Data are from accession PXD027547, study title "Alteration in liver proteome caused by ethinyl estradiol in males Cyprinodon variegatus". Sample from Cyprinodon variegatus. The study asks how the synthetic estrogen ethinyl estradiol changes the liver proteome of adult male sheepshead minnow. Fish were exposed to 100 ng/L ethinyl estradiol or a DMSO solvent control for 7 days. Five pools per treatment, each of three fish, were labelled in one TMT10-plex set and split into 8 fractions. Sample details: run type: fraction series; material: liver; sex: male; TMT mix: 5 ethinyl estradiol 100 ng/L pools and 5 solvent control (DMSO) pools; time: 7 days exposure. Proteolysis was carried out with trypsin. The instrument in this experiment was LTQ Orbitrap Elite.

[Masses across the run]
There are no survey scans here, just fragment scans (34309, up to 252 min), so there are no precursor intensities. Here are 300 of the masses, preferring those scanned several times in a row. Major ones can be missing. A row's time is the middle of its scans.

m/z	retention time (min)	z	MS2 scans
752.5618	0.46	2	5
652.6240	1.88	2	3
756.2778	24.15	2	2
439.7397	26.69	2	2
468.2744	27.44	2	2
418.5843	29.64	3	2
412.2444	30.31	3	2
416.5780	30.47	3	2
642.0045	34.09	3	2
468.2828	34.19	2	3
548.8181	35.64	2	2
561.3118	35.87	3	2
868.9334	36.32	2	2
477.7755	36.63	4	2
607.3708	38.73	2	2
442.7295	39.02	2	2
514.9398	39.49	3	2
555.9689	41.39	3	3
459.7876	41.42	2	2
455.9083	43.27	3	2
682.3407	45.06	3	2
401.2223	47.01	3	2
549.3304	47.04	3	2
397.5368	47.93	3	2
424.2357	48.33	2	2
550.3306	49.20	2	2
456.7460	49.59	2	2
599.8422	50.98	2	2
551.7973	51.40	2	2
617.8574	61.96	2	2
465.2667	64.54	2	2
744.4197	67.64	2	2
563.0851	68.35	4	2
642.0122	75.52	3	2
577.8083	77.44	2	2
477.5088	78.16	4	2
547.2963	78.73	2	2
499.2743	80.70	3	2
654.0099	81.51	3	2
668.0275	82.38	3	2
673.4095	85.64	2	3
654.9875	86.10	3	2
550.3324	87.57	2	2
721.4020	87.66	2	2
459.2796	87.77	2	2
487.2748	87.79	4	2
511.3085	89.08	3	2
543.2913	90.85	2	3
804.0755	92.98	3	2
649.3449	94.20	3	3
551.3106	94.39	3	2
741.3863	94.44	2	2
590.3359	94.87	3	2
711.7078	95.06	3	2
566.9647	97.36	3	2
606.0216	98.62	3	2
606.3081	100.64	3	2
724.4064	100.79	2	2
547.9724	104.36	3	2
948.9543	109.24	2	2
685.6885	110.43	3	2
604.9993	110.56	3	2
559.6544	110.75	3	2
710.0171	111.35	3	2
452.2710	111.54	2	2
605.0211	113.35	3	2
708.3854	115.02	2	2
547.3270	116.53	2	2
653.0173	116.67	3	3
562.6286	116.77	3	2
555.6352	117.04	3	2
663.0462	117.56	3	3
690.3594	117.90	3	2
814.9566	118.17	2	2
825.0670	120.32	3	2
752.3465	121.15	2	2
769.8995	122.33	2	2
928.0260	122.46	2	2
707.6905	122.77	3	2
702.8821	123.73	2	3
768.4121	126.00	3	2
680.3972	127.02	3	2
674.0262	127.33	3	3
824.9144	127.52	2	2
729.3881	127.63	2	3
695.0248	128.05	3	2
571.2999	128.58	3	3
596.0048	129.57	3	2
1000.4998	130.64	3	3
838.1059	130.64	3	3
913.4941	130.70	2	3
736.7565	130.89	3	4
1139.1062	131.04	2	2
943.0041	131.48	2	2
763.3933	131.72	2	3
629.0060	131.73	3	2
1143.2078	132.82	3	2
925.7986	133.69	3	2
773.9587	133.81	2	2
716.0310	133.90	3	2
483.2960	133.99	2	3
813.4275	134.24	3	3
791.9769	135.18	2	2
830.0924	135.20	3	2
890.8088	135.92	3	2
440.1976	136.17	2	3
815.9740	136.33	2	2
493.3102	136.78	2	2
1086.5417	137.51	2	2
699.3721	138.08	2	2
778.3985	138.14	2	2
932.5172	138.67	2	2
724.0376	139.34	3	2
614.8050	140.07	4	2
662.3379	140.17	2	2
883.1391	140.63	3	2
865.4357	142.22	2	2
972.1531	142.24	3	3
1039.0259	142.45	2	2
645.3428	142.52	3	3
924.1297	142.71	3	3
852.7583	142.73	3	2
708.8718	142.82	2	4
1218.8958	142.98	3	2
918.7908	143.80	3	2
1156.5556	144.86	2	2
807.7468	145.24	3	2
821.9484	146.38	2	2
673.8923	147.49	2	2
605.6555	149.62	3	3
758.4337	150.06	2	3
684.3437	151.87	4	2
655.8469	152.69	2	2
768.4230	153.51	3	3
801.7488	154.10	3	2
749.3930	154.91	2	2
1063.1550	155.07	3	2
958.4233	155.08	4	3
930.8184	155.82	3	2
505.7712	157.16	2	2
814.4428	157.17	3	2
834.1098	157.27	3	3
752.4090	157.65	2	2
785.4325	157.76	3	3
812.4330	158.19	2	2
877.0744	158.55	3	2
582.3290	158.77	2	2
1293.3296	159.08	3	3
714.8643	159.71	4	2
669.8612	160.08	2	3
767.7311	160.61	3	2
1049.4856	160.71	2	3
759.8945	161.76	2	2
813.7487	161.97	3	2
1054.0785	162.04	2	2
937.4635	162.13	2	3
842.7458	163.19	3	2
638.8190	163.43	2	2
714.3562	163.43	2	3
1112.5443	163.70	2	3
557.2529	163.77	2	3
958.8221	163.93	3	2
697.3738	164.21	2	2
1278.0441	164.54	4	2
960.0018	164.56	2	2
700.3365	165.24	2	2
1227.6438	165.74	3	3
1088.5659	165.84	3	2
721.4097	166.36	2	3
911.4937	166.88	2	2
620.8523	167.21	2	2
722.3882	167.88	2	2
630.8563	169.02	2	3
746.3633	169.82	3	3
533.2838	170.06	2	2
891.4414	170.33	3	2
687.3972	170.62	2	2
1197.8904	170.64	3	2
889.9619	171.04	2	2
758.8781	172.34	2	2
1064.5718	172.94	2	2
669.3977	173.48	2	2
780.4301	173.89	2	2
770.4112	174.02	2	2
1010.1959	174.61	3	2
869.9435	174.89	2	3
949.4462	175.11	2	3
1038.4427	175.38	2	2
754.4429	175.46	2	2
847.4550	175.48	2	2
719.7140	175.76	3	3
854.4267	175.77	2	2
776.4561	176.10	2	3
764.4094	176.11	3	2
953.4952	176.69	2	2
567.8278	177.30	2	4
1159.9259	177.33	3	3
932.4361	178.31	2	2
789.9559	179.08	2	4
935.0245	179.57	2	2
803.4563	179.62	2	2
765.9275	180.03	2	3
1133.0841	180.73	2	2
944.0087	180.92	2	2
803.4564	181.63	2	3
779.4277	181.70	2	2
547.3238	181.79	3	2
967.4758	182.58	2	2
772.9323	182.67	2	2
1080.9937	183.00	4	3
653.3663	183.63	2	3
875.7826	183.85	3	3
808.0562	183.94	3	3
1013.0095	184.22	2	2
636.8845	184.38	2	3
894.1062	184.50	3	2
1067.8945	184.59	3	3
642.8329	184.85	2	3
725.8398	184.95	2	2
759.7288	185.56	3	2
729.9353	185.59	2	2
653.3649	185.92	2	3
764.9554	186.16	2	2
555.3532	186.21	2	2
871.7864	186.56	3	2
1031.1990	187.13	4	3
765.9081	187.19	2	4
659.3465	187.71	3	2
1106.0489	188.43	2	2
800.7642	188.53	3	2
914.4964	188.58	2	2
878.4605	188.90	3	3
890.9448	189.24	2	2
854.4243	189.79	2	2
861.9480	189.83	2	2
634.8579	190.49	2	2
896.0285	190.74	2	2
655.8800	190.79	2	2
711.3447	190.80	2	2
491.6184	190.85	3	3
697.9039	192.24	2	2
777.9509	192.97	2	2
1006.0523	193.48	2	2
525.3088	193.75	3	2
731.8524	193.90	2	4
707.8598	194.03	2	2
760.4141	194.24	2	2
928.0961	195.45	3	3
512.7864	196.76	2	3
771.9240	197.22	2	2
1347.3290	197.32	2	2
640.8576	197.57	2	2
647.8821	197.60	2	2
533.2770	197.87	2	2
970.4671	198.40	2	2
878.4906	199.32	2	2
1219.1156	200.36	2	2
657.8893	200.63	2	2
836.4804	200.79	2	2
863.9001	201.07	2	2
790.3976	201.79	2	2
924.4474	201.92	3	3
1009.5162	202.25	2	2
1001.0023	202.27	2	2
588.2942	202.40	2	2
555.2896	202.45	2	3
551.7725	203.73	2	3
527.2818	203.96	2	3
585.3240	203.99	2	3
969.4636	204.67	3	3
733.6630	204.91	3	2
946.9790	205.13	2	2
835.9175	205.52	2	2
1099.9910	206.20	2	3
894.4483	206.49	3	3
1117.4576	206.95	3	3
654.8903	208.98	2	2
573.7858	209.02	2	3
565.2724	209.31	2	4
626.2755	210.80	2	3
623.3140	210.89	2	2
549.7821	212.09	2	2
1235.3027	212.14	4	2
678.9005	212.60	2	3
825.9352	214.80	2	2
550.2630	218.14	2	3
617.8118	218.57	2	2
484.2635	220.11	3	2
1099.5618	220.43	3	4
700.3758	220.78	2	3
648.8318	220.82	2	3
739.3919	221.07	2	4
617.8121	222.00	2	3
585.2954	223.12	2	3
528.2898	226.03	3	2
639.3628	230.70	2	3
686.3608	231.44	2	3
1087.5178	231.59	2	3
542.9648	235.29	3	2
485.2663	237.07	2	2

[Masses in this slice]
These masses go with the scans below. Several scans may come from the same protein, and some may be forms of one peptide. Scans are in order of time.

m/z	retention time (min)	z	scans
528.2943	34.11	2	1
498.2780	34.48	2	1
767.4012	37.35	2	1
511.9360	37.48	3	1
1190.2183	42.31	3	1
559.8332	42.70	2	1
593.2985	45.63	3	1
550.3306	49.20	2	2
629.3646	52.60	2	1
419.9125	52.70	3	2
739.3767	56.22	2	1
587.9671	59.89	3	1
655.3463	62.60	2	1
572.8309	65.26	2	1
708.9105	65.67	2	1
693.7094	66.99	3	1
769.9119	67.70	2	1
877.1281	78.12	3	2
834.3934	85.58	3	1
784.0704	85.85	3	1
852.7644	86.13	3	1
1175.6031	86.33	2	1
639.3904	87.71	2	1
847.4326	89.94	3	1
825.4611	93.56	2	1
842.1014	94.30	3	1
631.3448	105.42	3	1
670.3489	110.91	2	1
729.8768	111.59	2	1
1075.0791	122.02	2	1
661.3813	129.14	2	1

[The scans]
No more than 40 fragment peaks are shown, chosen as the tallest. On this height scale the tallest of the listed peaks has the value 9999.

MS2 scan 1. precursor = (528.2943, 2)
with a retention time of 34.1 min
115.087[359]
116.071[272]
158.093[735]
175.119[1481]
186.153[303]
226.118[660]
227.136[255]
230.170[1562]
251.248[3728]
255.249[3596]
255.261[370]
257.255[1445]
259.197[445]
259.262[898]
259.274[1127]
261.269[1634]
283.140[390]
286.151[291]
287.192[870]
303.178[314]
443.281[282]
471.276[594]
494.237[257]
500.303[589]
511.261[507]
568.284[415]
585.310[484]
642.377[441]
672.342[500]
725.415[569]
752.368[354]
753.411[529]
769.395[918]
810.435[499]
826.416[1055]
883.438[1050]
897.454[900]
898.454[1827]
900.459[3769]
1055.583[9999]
Interpreted peaks: y1-NH3 158.093 | y1 175.119 | intact tag 230.170 | a1 259.197 | y3-NH3 286.151 | b1 287.192 | y3 303.178 | a3 443.281 | b3 471.276 | y5-NH3 511.261 | y6-NH3 568.284 | y6 585.310 | y7 672.342 | a6 725.415 | y8-NH3 752.368 | b6 753.411 | y8 769.395 | b7 810.435 | p 1055.583
Suggested sequence: (tmt)-GPSGPQGAR
Conf.: very high, 99%

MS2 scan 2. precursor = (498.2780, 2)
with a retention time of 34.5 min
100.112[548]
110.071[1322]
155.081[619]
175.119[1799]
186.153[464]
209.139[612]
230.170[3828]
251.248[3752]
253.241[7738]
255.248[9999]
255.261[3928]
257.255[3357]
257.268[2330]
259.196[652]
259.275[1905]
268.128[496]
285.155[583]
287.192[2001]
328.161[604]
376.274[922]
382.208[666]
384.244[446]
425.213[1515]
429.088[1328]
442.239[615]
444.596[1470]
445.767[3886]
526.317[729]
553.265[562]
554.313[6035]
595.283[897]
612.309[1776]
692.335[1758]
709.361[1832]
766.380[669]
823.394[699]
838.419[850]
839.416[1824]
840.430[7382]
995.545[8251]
Interpreted peaks: y1 175.119 | intact tag 230.170 | a1 259.196 | internal-PP(ox)G 268.128 | b1 287.192 | y3-NH3 328.161 | b2 384.244 | y4-NH3 425.213 | y4 442.239 | a4 526.317 | b4 554.313 | y6-NH3 595.283 | y6 612.309 | y7-NH3 692.335 | y7 709.361 | p 995.545
Suggested sequence: (tmt)-GPP(ox)GPP(ox)GR
Conf.: moderate, 65%
Also possible: other (very low, 35%)

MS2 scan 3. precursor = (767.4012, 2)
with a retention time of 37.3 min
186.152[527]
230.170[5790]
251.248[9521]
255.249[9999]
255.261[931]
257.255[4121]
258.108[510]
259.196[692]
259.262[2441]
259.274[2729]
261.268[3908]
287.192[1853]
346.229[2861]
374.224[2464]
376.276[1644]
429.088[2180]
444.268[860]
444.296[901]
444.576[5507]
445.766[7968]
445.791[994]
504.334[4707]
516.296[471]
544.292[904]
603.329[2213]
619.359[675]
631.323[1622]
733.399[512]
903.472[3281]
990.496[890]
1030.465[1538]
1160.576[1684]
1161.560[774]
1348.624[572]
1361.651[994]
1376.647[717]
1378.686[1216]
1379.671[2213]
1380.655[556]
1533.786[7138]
Interpreted peaks: intact tag 230.170 | internal-SP(ox)G 258.108 | a1 259.196 | b1 287.192 | a2 346.229 | b2 374.224 | y1 376.276 | y3 504.334 | a4 516.296 | b4 544.292 | a5 603.329 | y4 619.359 | b5 631.323 | y5 733.399 | y7 903.472 | y8 990.496 | b9 1030.465 | y10 1160.576 | p 1533.786
Suggested sequence: (tmt)-GSP(ox)GSP(ox)GNDGAK(tmt)
Conf.: moderate, 75%
Also possible: other (very low, 25%)

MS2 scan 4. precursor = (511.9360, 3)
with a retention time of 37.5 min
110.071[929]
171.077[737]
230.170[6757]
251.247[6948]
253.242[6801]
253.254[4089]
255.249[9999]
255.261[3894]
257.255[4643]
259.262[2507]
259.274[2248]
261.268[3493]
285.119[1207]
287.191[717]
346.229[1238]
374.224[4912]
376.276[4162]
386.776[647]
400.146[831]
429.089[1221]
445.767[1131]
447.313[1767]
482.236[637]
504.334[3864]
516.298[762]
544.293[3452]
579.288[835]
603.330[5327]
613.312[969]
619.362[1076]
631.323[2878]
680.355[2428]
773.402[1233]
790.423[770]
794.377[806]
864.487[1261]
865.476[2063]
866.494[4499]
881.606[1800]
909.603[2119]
Interpreted peaks: intact tag 230.170 | internal-P(ox)GN 285.119 | b1 287.191 | a2 346.229 | b2 374.224 | y1 376.276 | internal-P(ox)GND 400.146 | y2 447.313 | y3 504.334 | a4 516.298 | b4 544.293 | a5 603.330 | b5-H2O 613.312 | y4 619.362 | b5 631.323 | y6-NH3 773.402 | y6 790.423
Suggested sequence: (tmt)-GSP(ox)GSP(ox)GNDGAK(tmt)
Conf.: moderate, 75%
Also possible: other (very low, 25%)

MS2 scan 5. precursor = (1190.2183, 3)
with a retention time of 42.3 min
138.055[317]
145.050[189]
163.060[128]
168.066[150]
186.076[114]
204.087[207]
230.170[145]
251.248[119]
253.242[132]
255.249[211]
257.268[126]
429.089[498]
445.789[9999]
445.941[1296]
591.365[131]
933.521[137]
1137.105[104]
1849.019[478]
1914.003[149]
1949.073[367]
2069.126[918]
Interpreted peaks: no ion series assigned
Suggested sequence: unidentified

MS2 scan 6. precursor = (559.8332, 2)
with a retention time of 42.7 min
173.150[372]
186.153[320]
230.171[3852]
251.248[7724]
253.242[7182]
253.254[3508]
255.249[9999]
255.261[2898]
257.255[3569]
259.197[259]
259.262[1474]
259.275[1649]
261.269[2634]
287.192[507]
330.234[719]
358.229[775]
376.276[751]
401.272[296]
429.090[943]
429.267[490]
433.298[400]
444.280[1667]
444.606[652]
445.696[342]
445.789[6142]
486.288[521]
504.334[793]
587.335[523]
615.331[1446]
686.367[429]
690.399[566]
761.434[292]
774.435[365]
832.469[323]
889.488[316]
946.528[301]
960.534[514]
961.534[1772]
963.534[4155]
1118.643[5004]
Interpreted peaks: intact tag 230.171 | a1 259.197 | b1 287.192 | a2 330.234 | b2 358.229 | y1 376.276 | a3 401.272 | b3 429.267 | y2 433.298 | b4 486.288 | y3 504.334 | a5 587.335 | b5 615.331 | b6 686.367 | y5 690.399 | y6 761.434 | y7 832.469
Suggested sequence: (tmt)-GAAGEAGK(tmt)
Conf.: high, 90%

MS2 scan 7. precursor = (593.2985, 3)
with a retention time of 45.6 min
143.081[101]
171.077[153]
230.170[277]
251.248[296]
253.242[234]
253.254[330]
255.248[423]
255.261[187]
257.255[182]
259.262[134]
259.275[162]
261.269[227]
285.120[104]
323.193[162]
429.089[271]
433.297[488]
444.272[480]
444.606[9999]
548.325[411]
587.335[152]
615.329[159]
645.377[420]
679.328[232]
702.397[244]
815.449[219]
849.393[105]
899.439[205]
Interpreted peaks: intact tag 230.170 | y4(2+) 323.193 | y2 433.297 | y3 548.325 | b5-CH4SO 615.329 | y4 645.377 | b5 679.328 | y5 702.397 | y6 815.449 | b7 849.393 | b8-CH4SO 899.439
Suggested sequence: (tmt)-GM(ox)TGSP(ox)GNP(ox)GPDGK(tmt)
Conf.: low, 40%
Also possible: other (low, 60%)

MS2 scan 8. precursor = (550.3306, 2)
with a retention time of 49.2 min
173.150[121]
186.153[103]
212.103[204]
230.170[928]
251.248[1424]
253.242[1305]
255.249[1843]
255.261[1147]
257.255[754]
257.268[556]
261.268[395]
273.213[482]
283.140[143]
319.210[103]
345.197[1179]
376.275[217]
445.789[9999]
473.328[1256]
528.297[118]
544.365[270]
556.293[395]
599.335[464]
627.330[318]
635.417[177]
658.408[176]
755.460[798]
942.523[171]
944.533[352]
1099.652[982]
Interpreted peaks: intact tag 230.170 | b1 345.197 | y1 376.275 | y2 473.328 | a5 599.335 | b5 627.330 | y6 755.460 | p 1099.652
Suggested sequence: (tmt)-DGAPGPK(tmt)
Conf.: low, 45%
Also possible: other (low, 55%)

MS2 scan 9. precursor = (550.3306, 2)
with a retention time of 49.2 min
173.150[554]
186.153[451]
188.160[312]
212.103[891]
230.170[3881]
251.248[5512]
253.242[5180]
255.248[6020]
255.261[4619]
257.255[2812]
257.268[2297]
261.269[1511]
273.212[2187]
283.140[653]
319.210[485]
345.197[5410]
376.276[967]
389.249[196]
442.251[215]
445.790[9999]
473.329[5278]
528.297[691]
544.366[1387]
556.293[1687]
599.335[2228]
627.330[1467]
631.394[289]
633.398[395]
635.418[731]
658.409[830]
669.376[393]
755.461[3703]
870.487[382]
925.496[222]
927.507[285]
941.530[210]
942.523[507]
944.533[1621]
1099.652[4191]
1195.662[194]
Interpreted peaks: intact tag 230.170 | internal-GAPG 283.140 | b1 345.197 | y1 376.276 | y2 473.329 | a5 599.335 | b5 627.330 | y6 755.461 | p 1099.652
Suggested sequence: (tmt)-DGAPGPK(tmt)
Conf.: very low, 25%
Also possible: other (moderate, 75%)

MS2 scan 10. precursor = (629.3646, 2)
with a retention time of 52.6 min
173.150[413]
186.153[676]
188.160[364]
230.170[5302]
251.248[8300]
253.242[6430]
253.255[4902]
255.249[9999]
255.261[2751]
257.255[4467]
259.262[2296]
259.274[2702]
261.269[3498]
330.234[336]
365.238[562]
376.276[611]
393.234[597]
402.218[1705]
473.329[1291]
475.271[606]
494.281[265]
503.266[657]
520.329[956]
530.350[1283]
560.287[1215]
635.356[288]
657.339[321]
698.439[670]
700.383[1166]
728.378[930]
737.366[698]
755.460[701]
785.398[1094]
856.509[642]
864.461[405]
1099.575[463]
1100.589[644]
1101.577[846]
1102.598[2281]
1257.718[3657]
Interpreted peaks: intact tag 230.170 | y1 376.276 | b2 402.218 | y2 473.329 | a3 475.271 | b3 503.266 | y3 530.350 | b4 560.287 | b5 657.339 | y5 698.439 | a6 700.383 | b6 728.378 | y6 755.460 | b7 785.398 | y7 856.509 | p 1257.718
Suggested sequence: (tmt)-GDTGPAGPK(tmt)
Conf.: very high, 99%

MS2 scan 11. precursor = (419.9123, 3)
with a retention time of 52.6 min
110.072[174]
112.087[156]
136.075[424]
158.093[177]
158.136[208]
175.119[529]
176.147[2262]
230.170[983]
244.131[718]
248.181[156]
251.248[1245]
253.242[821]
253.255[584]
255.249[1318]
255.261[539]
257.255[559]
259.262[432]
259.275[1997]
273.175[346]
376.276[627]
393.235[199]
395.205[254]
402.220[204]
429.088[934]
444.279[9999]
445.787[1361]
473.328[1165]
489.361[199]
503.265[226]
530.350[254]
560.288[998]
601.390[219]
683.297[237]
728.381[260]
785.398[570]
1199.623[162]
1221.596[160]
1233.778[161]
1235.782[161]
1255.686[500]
Same neutral mass as scan 10, at another charge and at about the same time. Recurring here: that scan's b2, b3, b4, b6, b7, y1, y2 and y3.
Interpreted peaks: intact tag 230.170 | y1 376.276 | b2 402.220 | y2 473.328 | b3 503.265 | y3 530.350 | b4 560.288 | y4 601.390 | b6 728.381 | b7 785.398
Suggested sequence: (tmt)-GDTGPAGPK(tmt)
Conf.: high, 90%

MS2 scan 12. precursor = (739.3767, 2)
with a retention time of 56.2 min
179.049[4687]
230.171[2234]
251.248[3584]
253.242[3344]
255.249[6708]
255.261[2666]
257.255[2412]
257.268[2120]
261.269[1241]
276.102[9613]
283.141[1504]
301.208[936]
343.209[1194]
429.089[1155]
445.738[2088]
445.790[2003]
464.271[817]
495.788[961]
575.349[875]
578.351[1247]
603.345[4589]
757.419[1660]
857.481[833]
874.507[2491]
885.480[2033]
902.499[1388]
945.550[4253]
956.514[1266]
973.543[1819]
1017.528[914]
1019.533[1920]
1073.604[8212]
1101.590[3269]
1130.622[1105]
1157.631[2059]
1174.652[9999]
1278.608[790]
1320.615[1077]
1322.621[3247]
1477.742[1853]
Interpreted peaks: y1 179.049 | intact tag 230.171 | y2 276.102 | internal-PGQ 283.141 | b1 301.208 | b2 464.271 | b3-NH3 603.345 | b5-NH3 757.419 | a6 874.507 | b6-NH3 885.480 | b6 902.499 | a7 945.550 | b7-NH3 956.514 | b7 973.543 | p 1477.742
Suggested sequence: (tmt)-AYRPGQAQTPC(cam)
Conf.: very high, 99%

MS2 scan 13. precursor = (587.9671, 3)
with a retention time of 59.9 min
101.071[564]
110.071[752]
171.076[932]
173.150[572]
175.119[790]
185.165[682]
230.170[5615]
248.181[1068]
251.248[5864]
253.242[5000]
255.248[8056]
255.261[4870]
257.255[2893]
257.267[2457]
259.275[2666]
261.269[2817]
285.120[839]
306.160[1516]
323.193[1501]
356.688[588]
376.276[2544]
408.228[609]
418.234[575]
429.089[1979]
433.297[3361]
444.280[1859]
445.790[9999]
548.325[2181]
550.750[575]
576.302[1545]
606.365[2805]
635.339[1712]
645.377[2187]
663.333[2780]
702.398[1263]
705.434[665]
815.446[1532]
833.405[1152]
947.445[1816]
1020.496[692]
Interpreted peaks: intact tag 230.170 | internal-P(ox)GN 285.120 | y4(2+) 323.193 | y1 376.276 | y6(2+) 408.228 | b2 418.234 | y2 433.297 | y3 548.325 | b4 576.302 | a5 635.339 | y4 645.377 | b5 663.333 | y5 702.398 | y6 815.446 | b7 833.405 | b8 947.445
Suggested sequence: (tmt)-GMTGSP(ox)GNP(ox)GPDGK(tmt)
Conf.: moderate, 75%
Also possible: other (very low, 25%)

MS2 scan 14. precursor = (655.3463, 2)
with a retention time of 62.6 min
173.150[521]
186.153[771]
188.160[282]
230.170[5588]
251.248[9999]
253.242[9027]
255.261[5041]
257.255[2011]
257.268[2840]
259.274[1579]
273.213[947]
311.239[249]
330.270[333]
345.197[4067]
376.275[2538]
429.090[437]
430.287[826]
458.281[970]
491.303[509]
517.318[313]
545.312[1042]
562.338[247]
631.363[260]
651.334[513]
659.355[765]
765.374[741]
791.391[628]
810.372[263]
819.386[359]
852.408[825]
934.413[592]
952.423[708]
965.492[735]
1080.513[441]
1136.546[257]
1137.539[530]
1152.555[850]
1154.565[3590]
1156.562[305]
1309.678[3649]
Interpreted peaks: intact tag 230.170 | b1 345.197 | y1 376.275 | a2 430.287 | b2 458.281 | y2 491.303 | a3 517.318 | b3 545.312 | a4 631.363 | y3 651.334 | b4 659.355 | y4 765.374 | a5 791.391 | b5 819.386 | y5 852.408 | b6 934.413 | y6 965.492 | p 1309.678
Suggested sequence: (tmt)-DLSNC(cam)DK(tmt)
Conf.: very high, 99%

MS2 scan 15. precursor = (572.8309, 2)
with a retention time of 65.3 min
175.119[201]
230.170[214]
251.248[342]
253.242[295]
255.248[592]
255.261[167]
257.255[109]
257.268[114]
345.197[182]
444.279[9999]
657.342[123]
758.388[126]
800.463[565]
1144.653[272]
Interpreted peaks: y1 175.119 | intact tag 230.170 | b1 345.197 | b4 657.342 | b5 758.388 | y7 800.463 | p 1144.653
Suggested sequence: (tmt)-DPSQTIVR
Conf.: high, 90%

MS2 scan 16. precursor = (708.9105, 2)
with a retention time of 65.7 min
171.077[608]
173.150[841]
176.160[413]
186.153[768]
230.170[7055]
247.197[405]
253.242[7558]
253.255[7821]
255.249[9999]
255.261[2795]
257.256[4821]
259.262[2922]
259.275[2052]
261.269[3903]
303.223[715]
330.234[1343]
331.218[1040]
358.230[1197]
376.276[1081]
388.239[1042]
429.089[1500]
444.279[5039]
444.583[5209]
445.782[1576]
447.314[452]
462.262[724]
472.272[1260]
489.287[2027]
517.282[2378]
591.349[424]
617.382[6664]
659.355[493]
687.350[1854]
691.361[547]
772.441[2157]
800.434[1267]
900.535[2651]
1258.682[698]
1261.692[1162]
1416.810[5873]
Interpreted peaks: intact tag 230.170 | a1 303.223 | b1 331.218 | y1 376.276 | b2 388.239 | y2 447.314 | a3 489.287 | b3 517.282 | y4 617.382 | a5 659.355 | b5 687.350 | a6 772.441 | b6 800.434 | y7 900.535 | p 1416.810
Suggested sequence: (tmt)-TGEP(ox)GLP(ox)GAK(tmt)
Conf.: moderate, 75%
Also possible: other (very low, 25%)

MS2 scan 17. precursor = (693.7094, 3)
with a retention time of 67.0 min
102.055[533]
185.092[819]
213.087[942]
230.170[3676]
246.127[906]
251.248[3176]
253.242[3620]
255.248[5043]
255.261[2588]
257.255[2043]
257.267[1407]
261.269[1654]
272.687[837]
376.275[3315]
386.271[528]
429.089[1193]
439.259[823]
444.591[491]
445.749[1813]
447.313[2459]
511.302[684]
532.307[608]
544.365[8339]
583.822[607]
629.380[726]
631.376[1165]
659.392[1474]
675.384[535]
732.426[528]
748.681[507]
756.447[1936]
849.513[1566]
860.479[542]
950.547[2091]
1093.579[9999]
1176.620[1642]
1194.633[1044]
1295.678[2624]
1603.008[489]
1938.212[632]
Interpreted peaks: E immonium 102.055 | internal-PD-CO 185.092 | internal-PD 213.087 | intact tag 230.170 | y3(2+) 272.687 | y1 376.275 | b1 386.271 | b5(2+) 439.259 | y2 447.313 | b2-NH3 532.307 | y3 544.365 | b3-NH3 631.376 | y4 659.392 | b4-NH3 732.426 | y5 756.447 | b5-NH3 860.479 | b7 1093.579 | b8-H2O 1176.620 | b8 1194.633
Suggested sequence: (tmt)-RYVTQTDTEPDPAK(tmt)
Conf.: very high, 99%

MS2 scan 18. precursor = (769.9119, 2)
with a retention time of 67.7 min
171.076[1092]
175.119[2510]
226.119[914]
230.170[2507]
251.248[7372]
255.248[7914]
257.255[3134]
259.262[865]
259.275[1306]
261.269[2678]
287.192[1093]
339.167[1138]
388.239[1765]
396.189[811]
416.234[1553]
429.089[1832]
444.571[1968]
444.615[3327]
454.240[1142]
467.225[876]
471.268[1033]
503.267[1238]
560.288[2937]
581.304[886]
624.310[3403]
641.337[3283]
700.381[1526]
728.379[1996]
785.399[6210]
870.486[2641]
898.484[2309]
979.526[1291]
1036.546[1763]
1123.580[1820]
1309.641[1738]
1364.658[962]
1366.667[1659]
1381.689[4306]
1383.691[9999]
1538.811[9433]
Interpreted peaks: y1 175.119 | internal-GPA 226.119 | intact tag 230.170 | b1 287.192 | internal-P(ox)GPA 339.167 | a2 388.239 | internal-P(ox)GPAG 396.189 | b2 416.234 | y5-NH3 454.240 | internal-P(ox)GPAGA 467.225 | y5 471.268 | b3 503.267 | b4 560.288 | y7-NH3 624.310 | y7 641.337 | a6 700.381 | b6 728.379 | b7 785.399 | a8 870.486 | b8 898.484 | y11 979.526 | y12 1036.546 | y13 1123.580 | p 1538.811
Suggested sequence: (tmt)-GESGPAGLP(ox)GPAGAR
Conf.: moderate, 75%
Also possible: other (very low, 25%)

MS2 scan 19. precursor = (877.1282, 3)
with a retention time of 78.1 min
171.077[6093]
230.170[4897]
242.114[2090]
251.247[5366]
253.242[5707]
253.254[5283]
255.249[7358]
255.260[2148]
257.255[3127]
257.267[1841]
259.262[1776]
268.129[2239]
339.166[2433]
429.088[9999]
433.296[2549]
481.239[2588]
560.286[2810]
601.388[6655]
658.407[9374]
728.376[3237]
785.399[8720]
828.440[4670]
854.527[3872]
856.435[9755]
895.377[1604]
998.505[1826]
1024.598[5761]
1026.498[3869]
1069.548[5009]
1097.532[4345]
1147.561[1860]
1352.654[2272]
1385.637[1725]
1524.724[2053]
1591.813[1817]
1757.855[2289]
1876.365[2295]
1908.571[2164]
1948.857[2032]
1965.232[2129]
Interpreted peaks: internal-P(ox)G 171.077 | intact tag 230.170 | internal-SGP 242.114 | internal-P(ox)GP 268.129 | internal-AP(ox)GP 339.166 | y2 433.296 | b4 560.286 | y4 601.388 | y5 658.407 | b6 728.376 | b7 785.399 | a8 828.440 | y7 854.527 | b8 856.435 | a10 998.505 | y9 1024.598 | b10 1026.498 | a11 1069.548 | b11 1097.532
Suggested sequence: (tmt)-GESGPAGAP(ox)GAP(ox)GPP(ox)GAP(ox)GPVGPAGK(tmt)
Conf.: very low, 35%
Also possible: other (moderate, 65%)

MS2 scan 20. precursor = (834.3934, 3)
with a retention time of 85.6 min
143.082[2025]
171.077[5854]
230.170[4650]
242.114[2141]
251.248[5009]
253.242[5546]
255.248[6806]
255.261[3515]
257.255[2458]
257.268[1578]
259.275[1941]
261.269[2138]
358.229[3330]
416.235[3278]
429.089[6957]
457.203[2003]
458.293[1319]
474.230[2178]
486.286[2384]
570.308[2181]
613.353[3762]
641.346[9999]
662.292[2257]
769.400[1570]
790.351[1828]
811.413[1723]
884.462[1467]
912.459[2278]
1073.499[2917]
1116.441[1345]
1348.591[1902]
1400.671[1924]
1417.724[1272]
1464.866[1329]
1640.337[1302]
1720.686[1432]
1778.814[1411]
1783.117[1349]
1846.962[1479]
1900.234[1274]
Interpreted peaks: intact tag 230.170 | internal-GAP(ox) 242.114 | b2 416.235 | y4-NH3 457.203 | y4 474.230 | b4 570.308 | a5 613.353 | b5 641.346 | y6 662.292 | y7 790.351 | b7 811.413 | a8 884.462 | b8 912.459 | y10 1073.499 | y13 1348.591
Suggested sequence: (tmt)-GEPGAP(ox)GTP(ox)GAMGSP(ox)GLQGMP(ox)GER
Conf.: very low, 35%
Also possible: other (moderate, 65%)

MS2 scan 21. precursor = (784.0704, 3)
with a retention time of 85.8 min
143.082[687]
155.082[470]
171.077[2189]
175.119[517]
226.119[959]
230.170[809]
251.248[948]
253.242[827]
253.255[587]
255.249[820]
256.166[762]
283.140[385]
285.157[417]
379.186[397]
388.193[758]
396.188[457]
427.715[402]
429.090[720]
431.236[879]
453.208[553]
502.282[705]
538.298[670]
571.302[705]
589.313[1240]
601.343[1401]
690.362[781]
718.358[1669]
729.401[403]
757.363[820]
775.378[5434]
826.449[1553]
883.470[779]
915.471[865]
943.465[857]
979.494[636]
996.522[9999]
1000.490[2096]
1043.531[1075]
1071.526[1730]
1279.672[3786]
Interpreted peaks: internal-P(ox)G-CO 143.082 | internal-GP 155.082 | internal-P(ox)G 171.077 | y1 175.119 | internal-PQ 226.119 | intact tag 230.170 | internal-GPQ 283.140 | internal-P(ox)GPQ 396.188 | y4 431.236 | internal-P(ox)GPQG 453.208 | b4 502.282 | b5-H2O 571.302 | b5 589.313 | y6 601.343 | a6 690.362 | b6 718.358 | y7 729.401 | b7-H2O 757.363 | b7 775.378 | y8 826.449 | y9 883.470 | a9 915.471 | b9 943.465 | y10-NH3 979.494 | y10 996.522 | b10 1000.490 | a11 1043.531 | b11 1071.526 | y13 1279.672
Suggested sequence: (tmt)-GSAGSEGPAGAP(ox)GIP(ox)GPQGIAGQR
Conf.: moderate, 70%
Also possible: other (very low, 30%)

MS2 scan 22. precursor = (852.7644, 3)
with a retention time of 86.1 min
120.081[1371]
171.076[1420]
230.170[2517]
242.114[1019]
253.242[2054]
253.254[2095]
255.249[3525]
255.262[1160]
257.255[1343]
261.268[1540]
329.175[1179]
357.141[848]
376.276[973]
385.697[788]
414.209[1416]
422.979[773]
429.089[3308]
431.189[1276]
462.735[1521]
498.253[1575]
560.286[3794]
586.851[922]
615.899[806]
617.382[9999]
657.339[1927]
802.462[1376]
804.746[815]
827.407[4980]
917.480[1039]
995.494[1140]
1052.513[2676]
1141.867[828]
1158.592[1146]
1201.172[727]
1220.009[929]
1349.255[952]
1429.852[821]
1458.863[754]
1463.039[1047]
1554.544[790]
Interpreted peaks: F immonium 120.081 | internal-P(ox)G 171.076 | intact tag 230.170 | internal-QP(ox) 242.114 | internal-P(ox)GAD 357.141 | y1 376.276 | b4 560.286 | y4 617.382 | b5 657.339 | y6 802.462 | b7 827.407 | y7 917.480 | b9 995.494 | b10 1052.513 | y10 1158.592
Suggested sequence: (tmt)-GESGPP(ox)GPAGFAGAP(ox)GADGQP(ox)GAK(tmt)
Conf.: low, 40%
Also possible: other (low, 60%)

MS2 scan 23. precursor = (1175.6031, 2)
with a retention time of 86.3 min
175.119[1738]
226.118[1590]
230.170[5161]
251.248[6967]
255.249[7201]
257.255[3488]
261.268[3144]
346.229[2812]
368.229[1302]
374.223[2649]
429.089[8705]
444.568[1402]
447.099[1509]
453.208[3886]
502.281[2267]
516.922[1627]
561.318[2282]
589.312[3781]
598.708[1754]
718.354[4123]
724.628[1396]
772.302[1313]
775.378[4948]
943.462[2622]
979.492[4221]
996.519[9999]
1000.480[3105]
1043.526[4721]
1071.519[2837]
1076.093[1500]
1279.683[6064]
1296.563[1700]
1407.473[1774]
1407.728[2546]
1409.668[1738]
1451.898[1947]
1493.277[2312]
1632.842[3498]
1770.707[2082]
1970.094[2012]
Interpreted peaks: y1 175.119 | internal-PQ 226.118 | intact tag 230.170 | a2 346.229 | b2 374.223 | internal-P(ox)GPQG 453.208 | b4 502.281 | a5 561.318 | b5 589.312 | b6 718.354 | b7 775.378 | b9 943.462 | y10-NH3 979.492 | y10 996.519 | b10 1000.480 | a11 1043.526 | b11 1071.519 | y13 1279.683 | y15 1407.728 | y18 1632.842
Suggested sequence: (tmt)-GSAGSEGPAGAP(ox)GIP(ox)GPQGIAGQR
Conf.: very low, 35%
Also possible: other (moderate, 65%)

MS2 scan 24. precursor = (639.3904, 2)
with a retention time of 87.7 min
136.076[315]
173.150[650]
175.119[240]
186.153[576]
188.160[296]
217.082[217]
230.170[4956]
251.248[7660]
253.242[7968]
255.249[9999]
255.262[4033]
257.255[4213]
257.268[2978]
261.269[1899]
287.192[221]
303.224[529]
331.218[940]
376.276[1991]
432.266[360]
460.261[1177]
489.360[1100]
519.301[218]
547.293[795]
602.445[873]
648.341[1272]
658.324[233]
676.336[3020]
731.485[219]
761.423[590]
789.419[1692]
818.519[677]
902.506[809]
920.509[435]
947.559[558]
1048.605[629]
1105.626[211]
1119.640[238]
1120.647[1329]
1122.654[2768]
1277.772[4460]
Interpreted peaks: intact tag 230.170 | a1 303.224 | b1 331.218 | y1 376.276 | a2 432.266 | b2 460.261 | y2 489.360 | a3 519.301 | b3 547.293 | y3 602.445 | a4 648.341 | b4-H2O 658.324 | b4 676.336 | y4 731.485 | a5 761.423 | b5 789.419 | y5 818.519 | b6 902.506 | y6 947.559 | p 1277.772
Suggested sequence: (tmt)-TESELLK(tmt)
Conf.: low, 45%
Also possible: (tmt)-TESEILK(tmt) (low, 45%)
These differ only by I and L, which have the same mass.

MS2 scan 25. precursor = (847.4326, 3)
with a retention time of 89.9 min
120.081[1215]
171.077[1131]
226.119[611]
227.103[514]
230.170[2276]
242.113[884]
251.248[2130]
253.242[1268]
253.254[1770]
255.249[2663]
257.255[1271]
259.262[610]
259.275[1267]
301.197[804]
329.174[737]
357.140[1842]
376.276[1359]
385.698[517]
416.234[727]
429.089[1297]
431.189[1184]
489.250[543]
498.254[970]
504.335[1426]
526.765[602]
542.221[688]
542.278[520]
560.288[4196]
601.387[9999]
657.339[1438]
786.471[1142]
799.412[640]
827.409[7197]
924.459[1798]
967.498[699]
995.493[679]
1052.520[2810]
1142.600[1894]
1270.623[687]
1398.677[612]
Interpreted peaks: F immonium 120.081 | internal-P(ox)G 171.077 | internal-QP 226.119 | intact tag 230.170 | internal-SGP 242.113 | y4(2+) 301.197 | internal-P(ox)GAD 357.140 | y1 376.276 | b2 416.234 | y3 504.335 | internal-P(ox)GADGQ 542.221 | b4-H2O 542.278 | b4 560.288 | y4 601.387 | b5 657.339 | y6 786.471 | a7 799.412 | b7 827.409 | b8 924.459 | a9 967.498 | b9 995.493 | b10 1052.520 | y10 1142.600 | b12 1270.623 | b14 1398.677
Suggested sequence: (tmt)-GESGPP(ox)GPAGFAGAP(ox)GADGQPGAK(tmt)
Conf.: moderate, 75%
Also possible: other (very low, 25%)

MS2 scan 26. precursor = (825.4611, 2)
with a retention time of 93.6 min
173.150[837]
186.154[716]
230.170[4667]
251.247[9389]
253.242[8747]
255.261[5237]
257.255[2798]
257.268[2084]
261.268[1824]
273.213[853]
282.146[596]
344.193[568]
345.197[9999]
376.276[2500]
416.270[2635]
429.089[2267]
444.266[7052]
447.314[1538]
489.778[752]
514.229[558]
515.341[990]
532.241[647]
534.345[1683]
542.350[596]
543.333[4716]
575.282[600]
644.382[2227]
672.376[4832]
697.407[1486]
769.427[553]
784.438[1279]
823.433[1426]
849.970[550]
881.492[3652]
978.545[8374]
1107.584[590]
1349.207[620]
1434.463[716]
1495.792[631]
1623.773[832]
Interpreted peaks: intact tag 230.170 | internal-PPS 282.146 | b1 345.197 | y1 376.276 | a2 416.270 | b2 444.266 | y2 447.314 | y7(2+) 489.778 | a3 515.341 | internal-PPSYS 532.241 | y3 534.345 | b3 543.333 | a4 644.382 | b4 672.376 | y4 697.407 | b5 769.427 | y5 784.438 | y6 881.492 | y7 978.545 | y8 1107.584
Suggested sequence: (tmt)-DVVEPPSYSAK(tmt)
Conf.: very high, 99%

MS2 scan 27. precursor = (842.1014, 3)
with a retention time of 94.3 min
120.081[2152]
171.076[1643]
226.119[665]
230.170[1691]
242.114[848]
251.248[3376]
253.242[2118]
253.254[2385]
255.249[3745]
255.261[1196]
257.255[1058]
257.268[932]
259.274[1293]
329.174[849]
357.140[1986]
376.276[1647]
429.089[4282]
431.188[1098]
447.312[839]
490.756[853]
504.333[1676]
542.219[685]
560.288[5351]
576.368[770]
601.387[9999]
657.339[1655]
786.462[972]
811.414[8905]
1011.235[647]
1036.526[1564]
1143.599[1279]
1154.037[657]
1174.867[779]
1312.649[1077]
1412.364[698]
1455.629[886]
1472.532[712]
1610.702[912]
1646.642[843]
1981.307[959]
Interpreted peaks: F immonium 120.081 | internal-P(ox)G 171.076 | internal-QP 226.119 | intact tag 230.170 | internal-SGP 242.114 | internal-P(ox)GAD 357.140 | y1 376.276 | y2 447.312 | y3 504.333 | internal-P(ox)GADGQ 542.219 | b4 560.288 | y4 601.387 | b5 657.339 | y6 786.462 | b7 811.414 | b10 1036.526
Suggested sequence: (tmt)-GESGPPGPAGFAGAP(ox)GADGQPGAK(tmt)
Conf.: very low, 35%
Also possible: other (moderate, 65%)

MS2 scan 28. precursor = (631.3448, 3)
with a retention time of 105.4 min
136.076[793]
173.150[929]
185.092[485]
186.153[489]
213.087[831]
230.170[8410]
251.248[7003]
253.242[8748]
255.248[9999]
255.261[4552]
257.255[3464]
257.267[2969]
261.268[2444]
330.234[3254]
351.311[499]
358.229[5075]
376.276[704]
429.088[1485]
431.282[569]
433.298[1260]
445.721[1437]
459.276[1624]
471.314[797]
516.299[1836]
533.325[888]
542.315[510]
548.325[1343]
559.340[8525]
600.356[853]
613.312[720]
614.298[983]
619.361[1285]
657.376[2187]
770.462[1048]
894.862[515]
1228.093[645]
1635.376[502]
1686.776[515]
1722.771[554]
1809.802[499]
Interpreted peaks: Y immonium 136.076 | intact tag 230.170 | y1 376.276 | y2 433.298 | b3 471.314 | y3 548.325 | b4 600.356 | y4 619.361 | b5 657.376 | b6 770.462
Suggested sequence: (tmt)-VAAEGLPDQYADGK(tmt)
Conf.: high, 90%

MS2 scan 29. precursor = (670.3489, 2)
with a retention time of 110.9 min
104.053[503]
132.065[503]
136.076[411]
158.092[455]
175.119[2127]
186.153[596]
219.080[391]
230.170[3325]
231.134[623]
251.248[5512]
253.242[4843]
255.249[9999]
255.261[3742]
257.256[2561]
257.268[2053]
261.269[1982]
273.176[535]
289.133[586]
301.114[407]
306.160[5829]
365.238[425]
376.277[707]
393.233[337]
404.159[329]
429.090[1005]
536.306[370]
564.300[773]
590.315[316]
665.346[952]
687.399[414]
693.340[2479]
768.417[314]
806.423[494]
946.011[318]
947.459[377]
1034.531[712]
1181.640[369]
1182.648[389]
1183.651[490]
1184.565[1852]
Interpreted peaks: M immonium 104.053 | Y immonium 136.076 | y1-NH3 158.092 | y1 175.119 | intact tag 230.170 | y2-NH3 289.133 | internal-GNE 301.114 | y2 306.160 | a1 365.238 | b1 393.233 | y3-NH3 404.159 | a3 536.306 | b3 564.300 | a4 665.346 | b4 693.340 | b5 806.423 | y8 947.459 | b7 1034.531
Suggested sequence: (tmt)-YGNEILDMR
Conf.: very high, 99%

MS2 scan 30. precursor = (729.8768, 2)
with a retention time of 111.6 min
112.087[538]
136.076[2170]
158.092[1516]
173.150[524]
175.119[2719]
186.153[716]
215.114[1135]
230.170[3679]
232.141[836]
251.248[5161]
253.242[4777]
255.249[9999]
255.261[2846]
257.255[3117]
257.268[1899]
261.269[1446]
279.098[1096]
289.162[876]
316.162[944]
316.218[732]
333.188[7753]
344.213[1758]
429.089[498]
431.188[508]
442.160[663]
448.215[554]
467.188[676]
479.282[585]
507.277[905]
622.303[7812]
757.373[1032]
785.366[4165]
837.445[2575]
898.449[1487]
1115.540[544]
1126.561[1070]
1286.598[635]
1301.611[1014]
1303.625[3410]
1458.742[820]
Interpreted peaks: R-NH3 immonium 112.087 | Y immonium 136.076 | y1-NH3 158.092 | y1 175.119 | y2-NH3 215.114 | intact tag 230.170 | y2 232.141 | internal-YD 279.098 | y3-NH3 316.162 | a1 316.218 | y3 333.188 | b1 344.213 | y4-NH3 431.188 | internal-YDY 442.160 | y4 448.215 | a2 479.282 | b2 507.277 | b3 622.303 | a4 757.373 | b4 785.366 | y7 837.445 | b5 898.449 | y9 1115.540 | b7 1126.561 | p 1458.742
Suggested sequence: (tmt)-NYDYILDTGR
Conf.: very high, 99%

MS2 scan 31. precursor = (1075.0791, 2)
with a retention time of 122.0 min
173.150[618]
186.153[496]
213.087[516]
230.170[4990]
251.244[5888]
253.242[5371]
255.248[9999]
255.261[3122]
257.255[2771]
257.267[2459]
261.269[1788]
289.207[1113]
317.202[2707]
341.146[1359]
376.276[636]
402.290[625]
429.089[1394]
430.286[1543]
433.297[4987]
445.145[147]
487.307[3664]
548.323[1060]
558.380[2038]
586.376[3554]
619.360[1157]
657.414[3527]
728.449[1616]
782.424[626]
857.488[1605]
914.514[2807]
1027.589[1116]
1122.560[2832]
Relative to scan 28, this peptide measures about 257.13 Da heavier. Recurring here: that scan's y1, y2, y3 and y4. Shifted by that mass: that scan's b3 to 728.449 (b6 here), b4 to 857.488 (b7 here), b5 to 914.514 (b8 here), b6 to 1027.589 (b9 here).
Interpreted peaks: internal-PD 213.087 | intact tag 230.170 | a1 289.207 | b1 317.202 | internal-PDQ 341.146 | y1 376.276 | a2 402.290 | b2 430.286 | y2 433.297 | b3 487.307 | y3 548.323 | a4 558.380 | b4 586.376 | y4 619.360 | b5 657.414 | b6 728.449 | y5 782.424 | b7 857.488 | b8 914.514 | b9 1027.589 | y8 1122.560
Suggested sequence: (tmt)-SLGVAAEGLPDQYADGK(tmt)
Conf.: very high, 99%

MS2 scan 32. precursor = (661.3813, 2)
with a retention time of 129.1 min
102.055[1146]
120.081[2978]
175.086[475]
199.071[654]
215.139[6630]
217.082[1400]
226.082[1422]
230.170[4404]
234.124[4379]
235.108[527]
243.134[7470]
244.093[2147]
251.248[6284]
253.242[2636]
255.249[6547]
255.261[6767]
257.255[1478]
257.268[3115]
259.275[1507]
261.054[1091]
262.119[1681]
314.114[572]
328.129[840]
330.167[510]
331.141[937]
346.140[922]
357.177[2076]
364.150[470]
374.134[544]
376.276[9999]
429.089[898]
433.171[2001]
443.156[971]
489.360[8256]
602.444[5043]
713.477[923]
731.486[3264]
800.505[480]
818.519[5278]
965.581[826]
Interpreted peaks: E immonium 102.055 | F immonium 120.081 | internal-SE-H2O 199.071 | a2 215.139 | internal-SE 217.082 | internal-EN-H2O 226.082 | intact tag 230.170 | internal-NF-CO 234.124 | internal-FS 235.108 | b2 243.134 | internal-EN 244.093 | internal-NF 262.119 | internal-SEL 330.167 | internal-FSE-H2O 346.140 | b3 357.177 | internal-FSE 364.150 | y1 376.276 | y2 489.360 | y3 602.444 | y4-H2O 713.477 | y4 731.486 | y5-H2O 800.505 | y5 818.519 | y6 965.581
Suggested sequence: LENFSELLK(tmt)
Conf.: very high, 99%

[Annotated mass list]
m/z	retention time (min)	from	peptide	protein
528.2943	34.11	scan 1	(tmt)-GPSGPQGAR	Collagen, type I, alpha 1a (A0A3Q2CSU4)
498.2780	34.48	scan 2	(tmt)-GPP(ox)GPP(ox)GR (uncertain)	Collagen, type I, alpha 1a (A0A3Q2CSU4), if the peptide is right
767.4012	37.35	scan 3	(tmt)-GSP(ox)GSP(ox)GNDGAK(tmt) (uncertain)	Collagen, type I, alpha 1a (A0A3Q2CSU4), if the peptide is right
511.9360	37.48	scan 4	(tmt)-GSP(ox)GSP(ox)GNDGAK(tmt) (uncertain)	Collagen, type I, alpha 1a (A0A3Q2CSU4), if the peptide is right
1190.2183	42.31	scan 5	no label	-
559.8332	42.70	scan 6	(tmt)-GAAGEAGK(tmt)	Collagen, type I, alpha 1a (A0A3Q2CSU4)
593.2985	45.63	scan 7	(tmt)-GM(ox)TGSP(ox)GNP(ox)GPDGK(tmt) (only a guess)	Collagen, type I, alpha 1a (A0A3Q2CSU4), if the peptide is right
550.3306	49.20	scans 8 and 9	(tmt)-DGAPGPK(tmt) (only a guess)	Collagen, type I, alpha 1a (A0A3Q2CSU4), if the peptide is right
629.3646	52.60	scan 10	(tmt)-GDTGPAGPK(tmt)	Collagen, type I, alpha 1a (A0A3Q2CSU4)
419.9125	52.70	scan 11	(tmt)-GDTGPAGPK(tmt)	Collagen, type I, alpha 1a (A0A3Q2CSU4)
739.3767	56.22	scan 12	(tmt)-AYRPGQAQTPC(cam)	Glycine N-methyltransferase (A0A3Q2CRK8)
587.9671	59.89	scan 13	(tmt)-GMTGSP(ox)GNP(ox)GPDGK(tmt) (uncertain)	Collagen, type I, alpha 1a (A0A3Q2CSU4), if the peptide is right
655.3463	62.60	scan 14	(tmt)-DLSNC(cam)DK(tmt)	Apolipoprotein Bb, tandem duplicate 2 (A0A3Q2C8H7)
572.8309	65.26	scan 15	(tmt)-DPSQTIVR	Apolipoprotein Bb, tandem duplicate 2 (A0A3Q2C8H7)
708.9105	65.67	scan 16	(tmt)-TGEP(ox)GLP(ox)GAK(tmt) (uncertain)	Collagen, type I, alpha 1a (A0A3Q2CSU4), if the peptide is right
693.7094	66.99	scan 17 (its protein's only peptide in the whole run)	(tmt)-RYVTQTDTEPDPAK(tmt)	NADH dehydrogenase [ubiquinone] 1 beta subcomplex subunit 7 (A0A3Q2DYE1) (rests on one peptide)
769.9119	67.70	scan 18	(tmt)-GESGPAGLP(ox)GPAGAR (uncertain)	Collagen, type I, alpha 1a (A0A3Q2CSU4), if the peptide is right
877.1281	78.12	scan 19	(tmt)-GESGPAGAP(ox)GAP(ox)GPP(ox)GAP(ox)GPVGPAGK(tmt) (only a guess)	Collagen, type I, alpha 1a (A0A3Q2CSU4), if the peptide is right
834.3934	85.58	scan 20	(tmt)-GEPGAP(ox)GTP(ox)GAMGSP(ox)GLQGMP(ox)GER (only a guess)	Collagen, type I, alpha 1a (A0A3Q2CSU4), if the peptide is right
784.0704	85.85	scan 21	(tmt)-GSAGSEGPAGAP(ox)GIP(ox)GPQGIAGQR (uncertain)	Collagen, type I, alpha 1a (A0A3Q2CSU4), if the peptide is right
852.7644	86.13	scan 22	(tmt)-GESGPP(ox)GPAGFAGAP(ox)GADGQP(ox)GAK(tmt) (only a guess)	Collagen, type I, alpha 1a (A0A3Q2CSU4), if the peptide is right
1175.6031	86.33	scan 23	(tmt)-GSAGSEGPAGAP(ox)GIP(ox)GPQGIAGQR (only a guess)	Collagen, type I, alpha 1a (A0A3Q2CSU4), if the peptide is right
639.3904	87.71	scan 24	(tmt)-TESELLK(tmt) (I or L uncertain)	Apolipoprotein Bb, tandem duplicate 2 (A0A3Q2C8H7)
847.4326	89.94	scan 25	(tmt)-GESGPP(ox)GPAGFAGAP(ox)GADGQPGAK(tmt) (uncertain)	Collagen, type I, alpha 1a (A0A3Q2CSU4), if the peptide is right
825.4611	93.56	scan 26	(tmt)-DVVEPPSYSAK(tmt)	Apolipoprotein Bb, tandem duplicate 2 (A0A3Q2C8H7)
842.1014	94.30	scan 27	(tmt)-GESGPPGPAGFAGAP(ox)GADGQPGAK(tmt) (only a guess)	Collagen, type I, alpha 1a (A0A3Q2CSU4), if the peptide is right
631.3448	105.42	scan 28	(tmt)-VAAEGLPDQYADGK(tmt)	Glycine N-methyltransferase (A0A3Q2CRK8)
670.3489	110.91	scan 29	(tmt)-YGNEILDMR	Apolipoprotein Bb, tandem duplicate 2 (A0A3Q2C8H7)
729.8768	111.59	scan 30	(tmt)-NYDYILDTGR	Glycine N-methyltransferase (A0A3Q2CRK8)
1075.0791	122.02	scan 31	(tmt)-SLGVAAEGLPDQYADGK(tmt)	Glycine N-methyltransferase (A0A3Q2CRK8)
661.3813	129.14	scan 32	LENFSELLK(tmt)	Glycine N-methyltransferase (A0A3Q2CRK8)

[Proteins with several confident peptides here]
- Scans 1, 6, 10 and 11: 3 peptides of Collagen, type I, alpha 1a (A0A3Q2CSU4). These scans cover residues 229-237, 262-270 and 571-578 of its 1445 residues. Scans 2, 3, 4, 7, 8, 9, 13, 16, 18, 19, 20, 21, 22, 23, 25 and 27 may belong here too.
- Scans 12, 28, 30, 31 and 32: 5 peptides of Glycine N-methyltransferase (A0A3Q2CRK8). These scans cover residues 11-27, 179-188, 250-258 and 275-285 of its 295 residues.
- Scans 14, 15, 24, 26 and 29: 5 peptides of Apolipoprotein Bb, tandem duplicate 2 (A0A3Q2C8H7). These scans cover residues 182-188, 1163-1171, 1323-1333, 2765-2771 and 3415-3422 of its 3721 residues.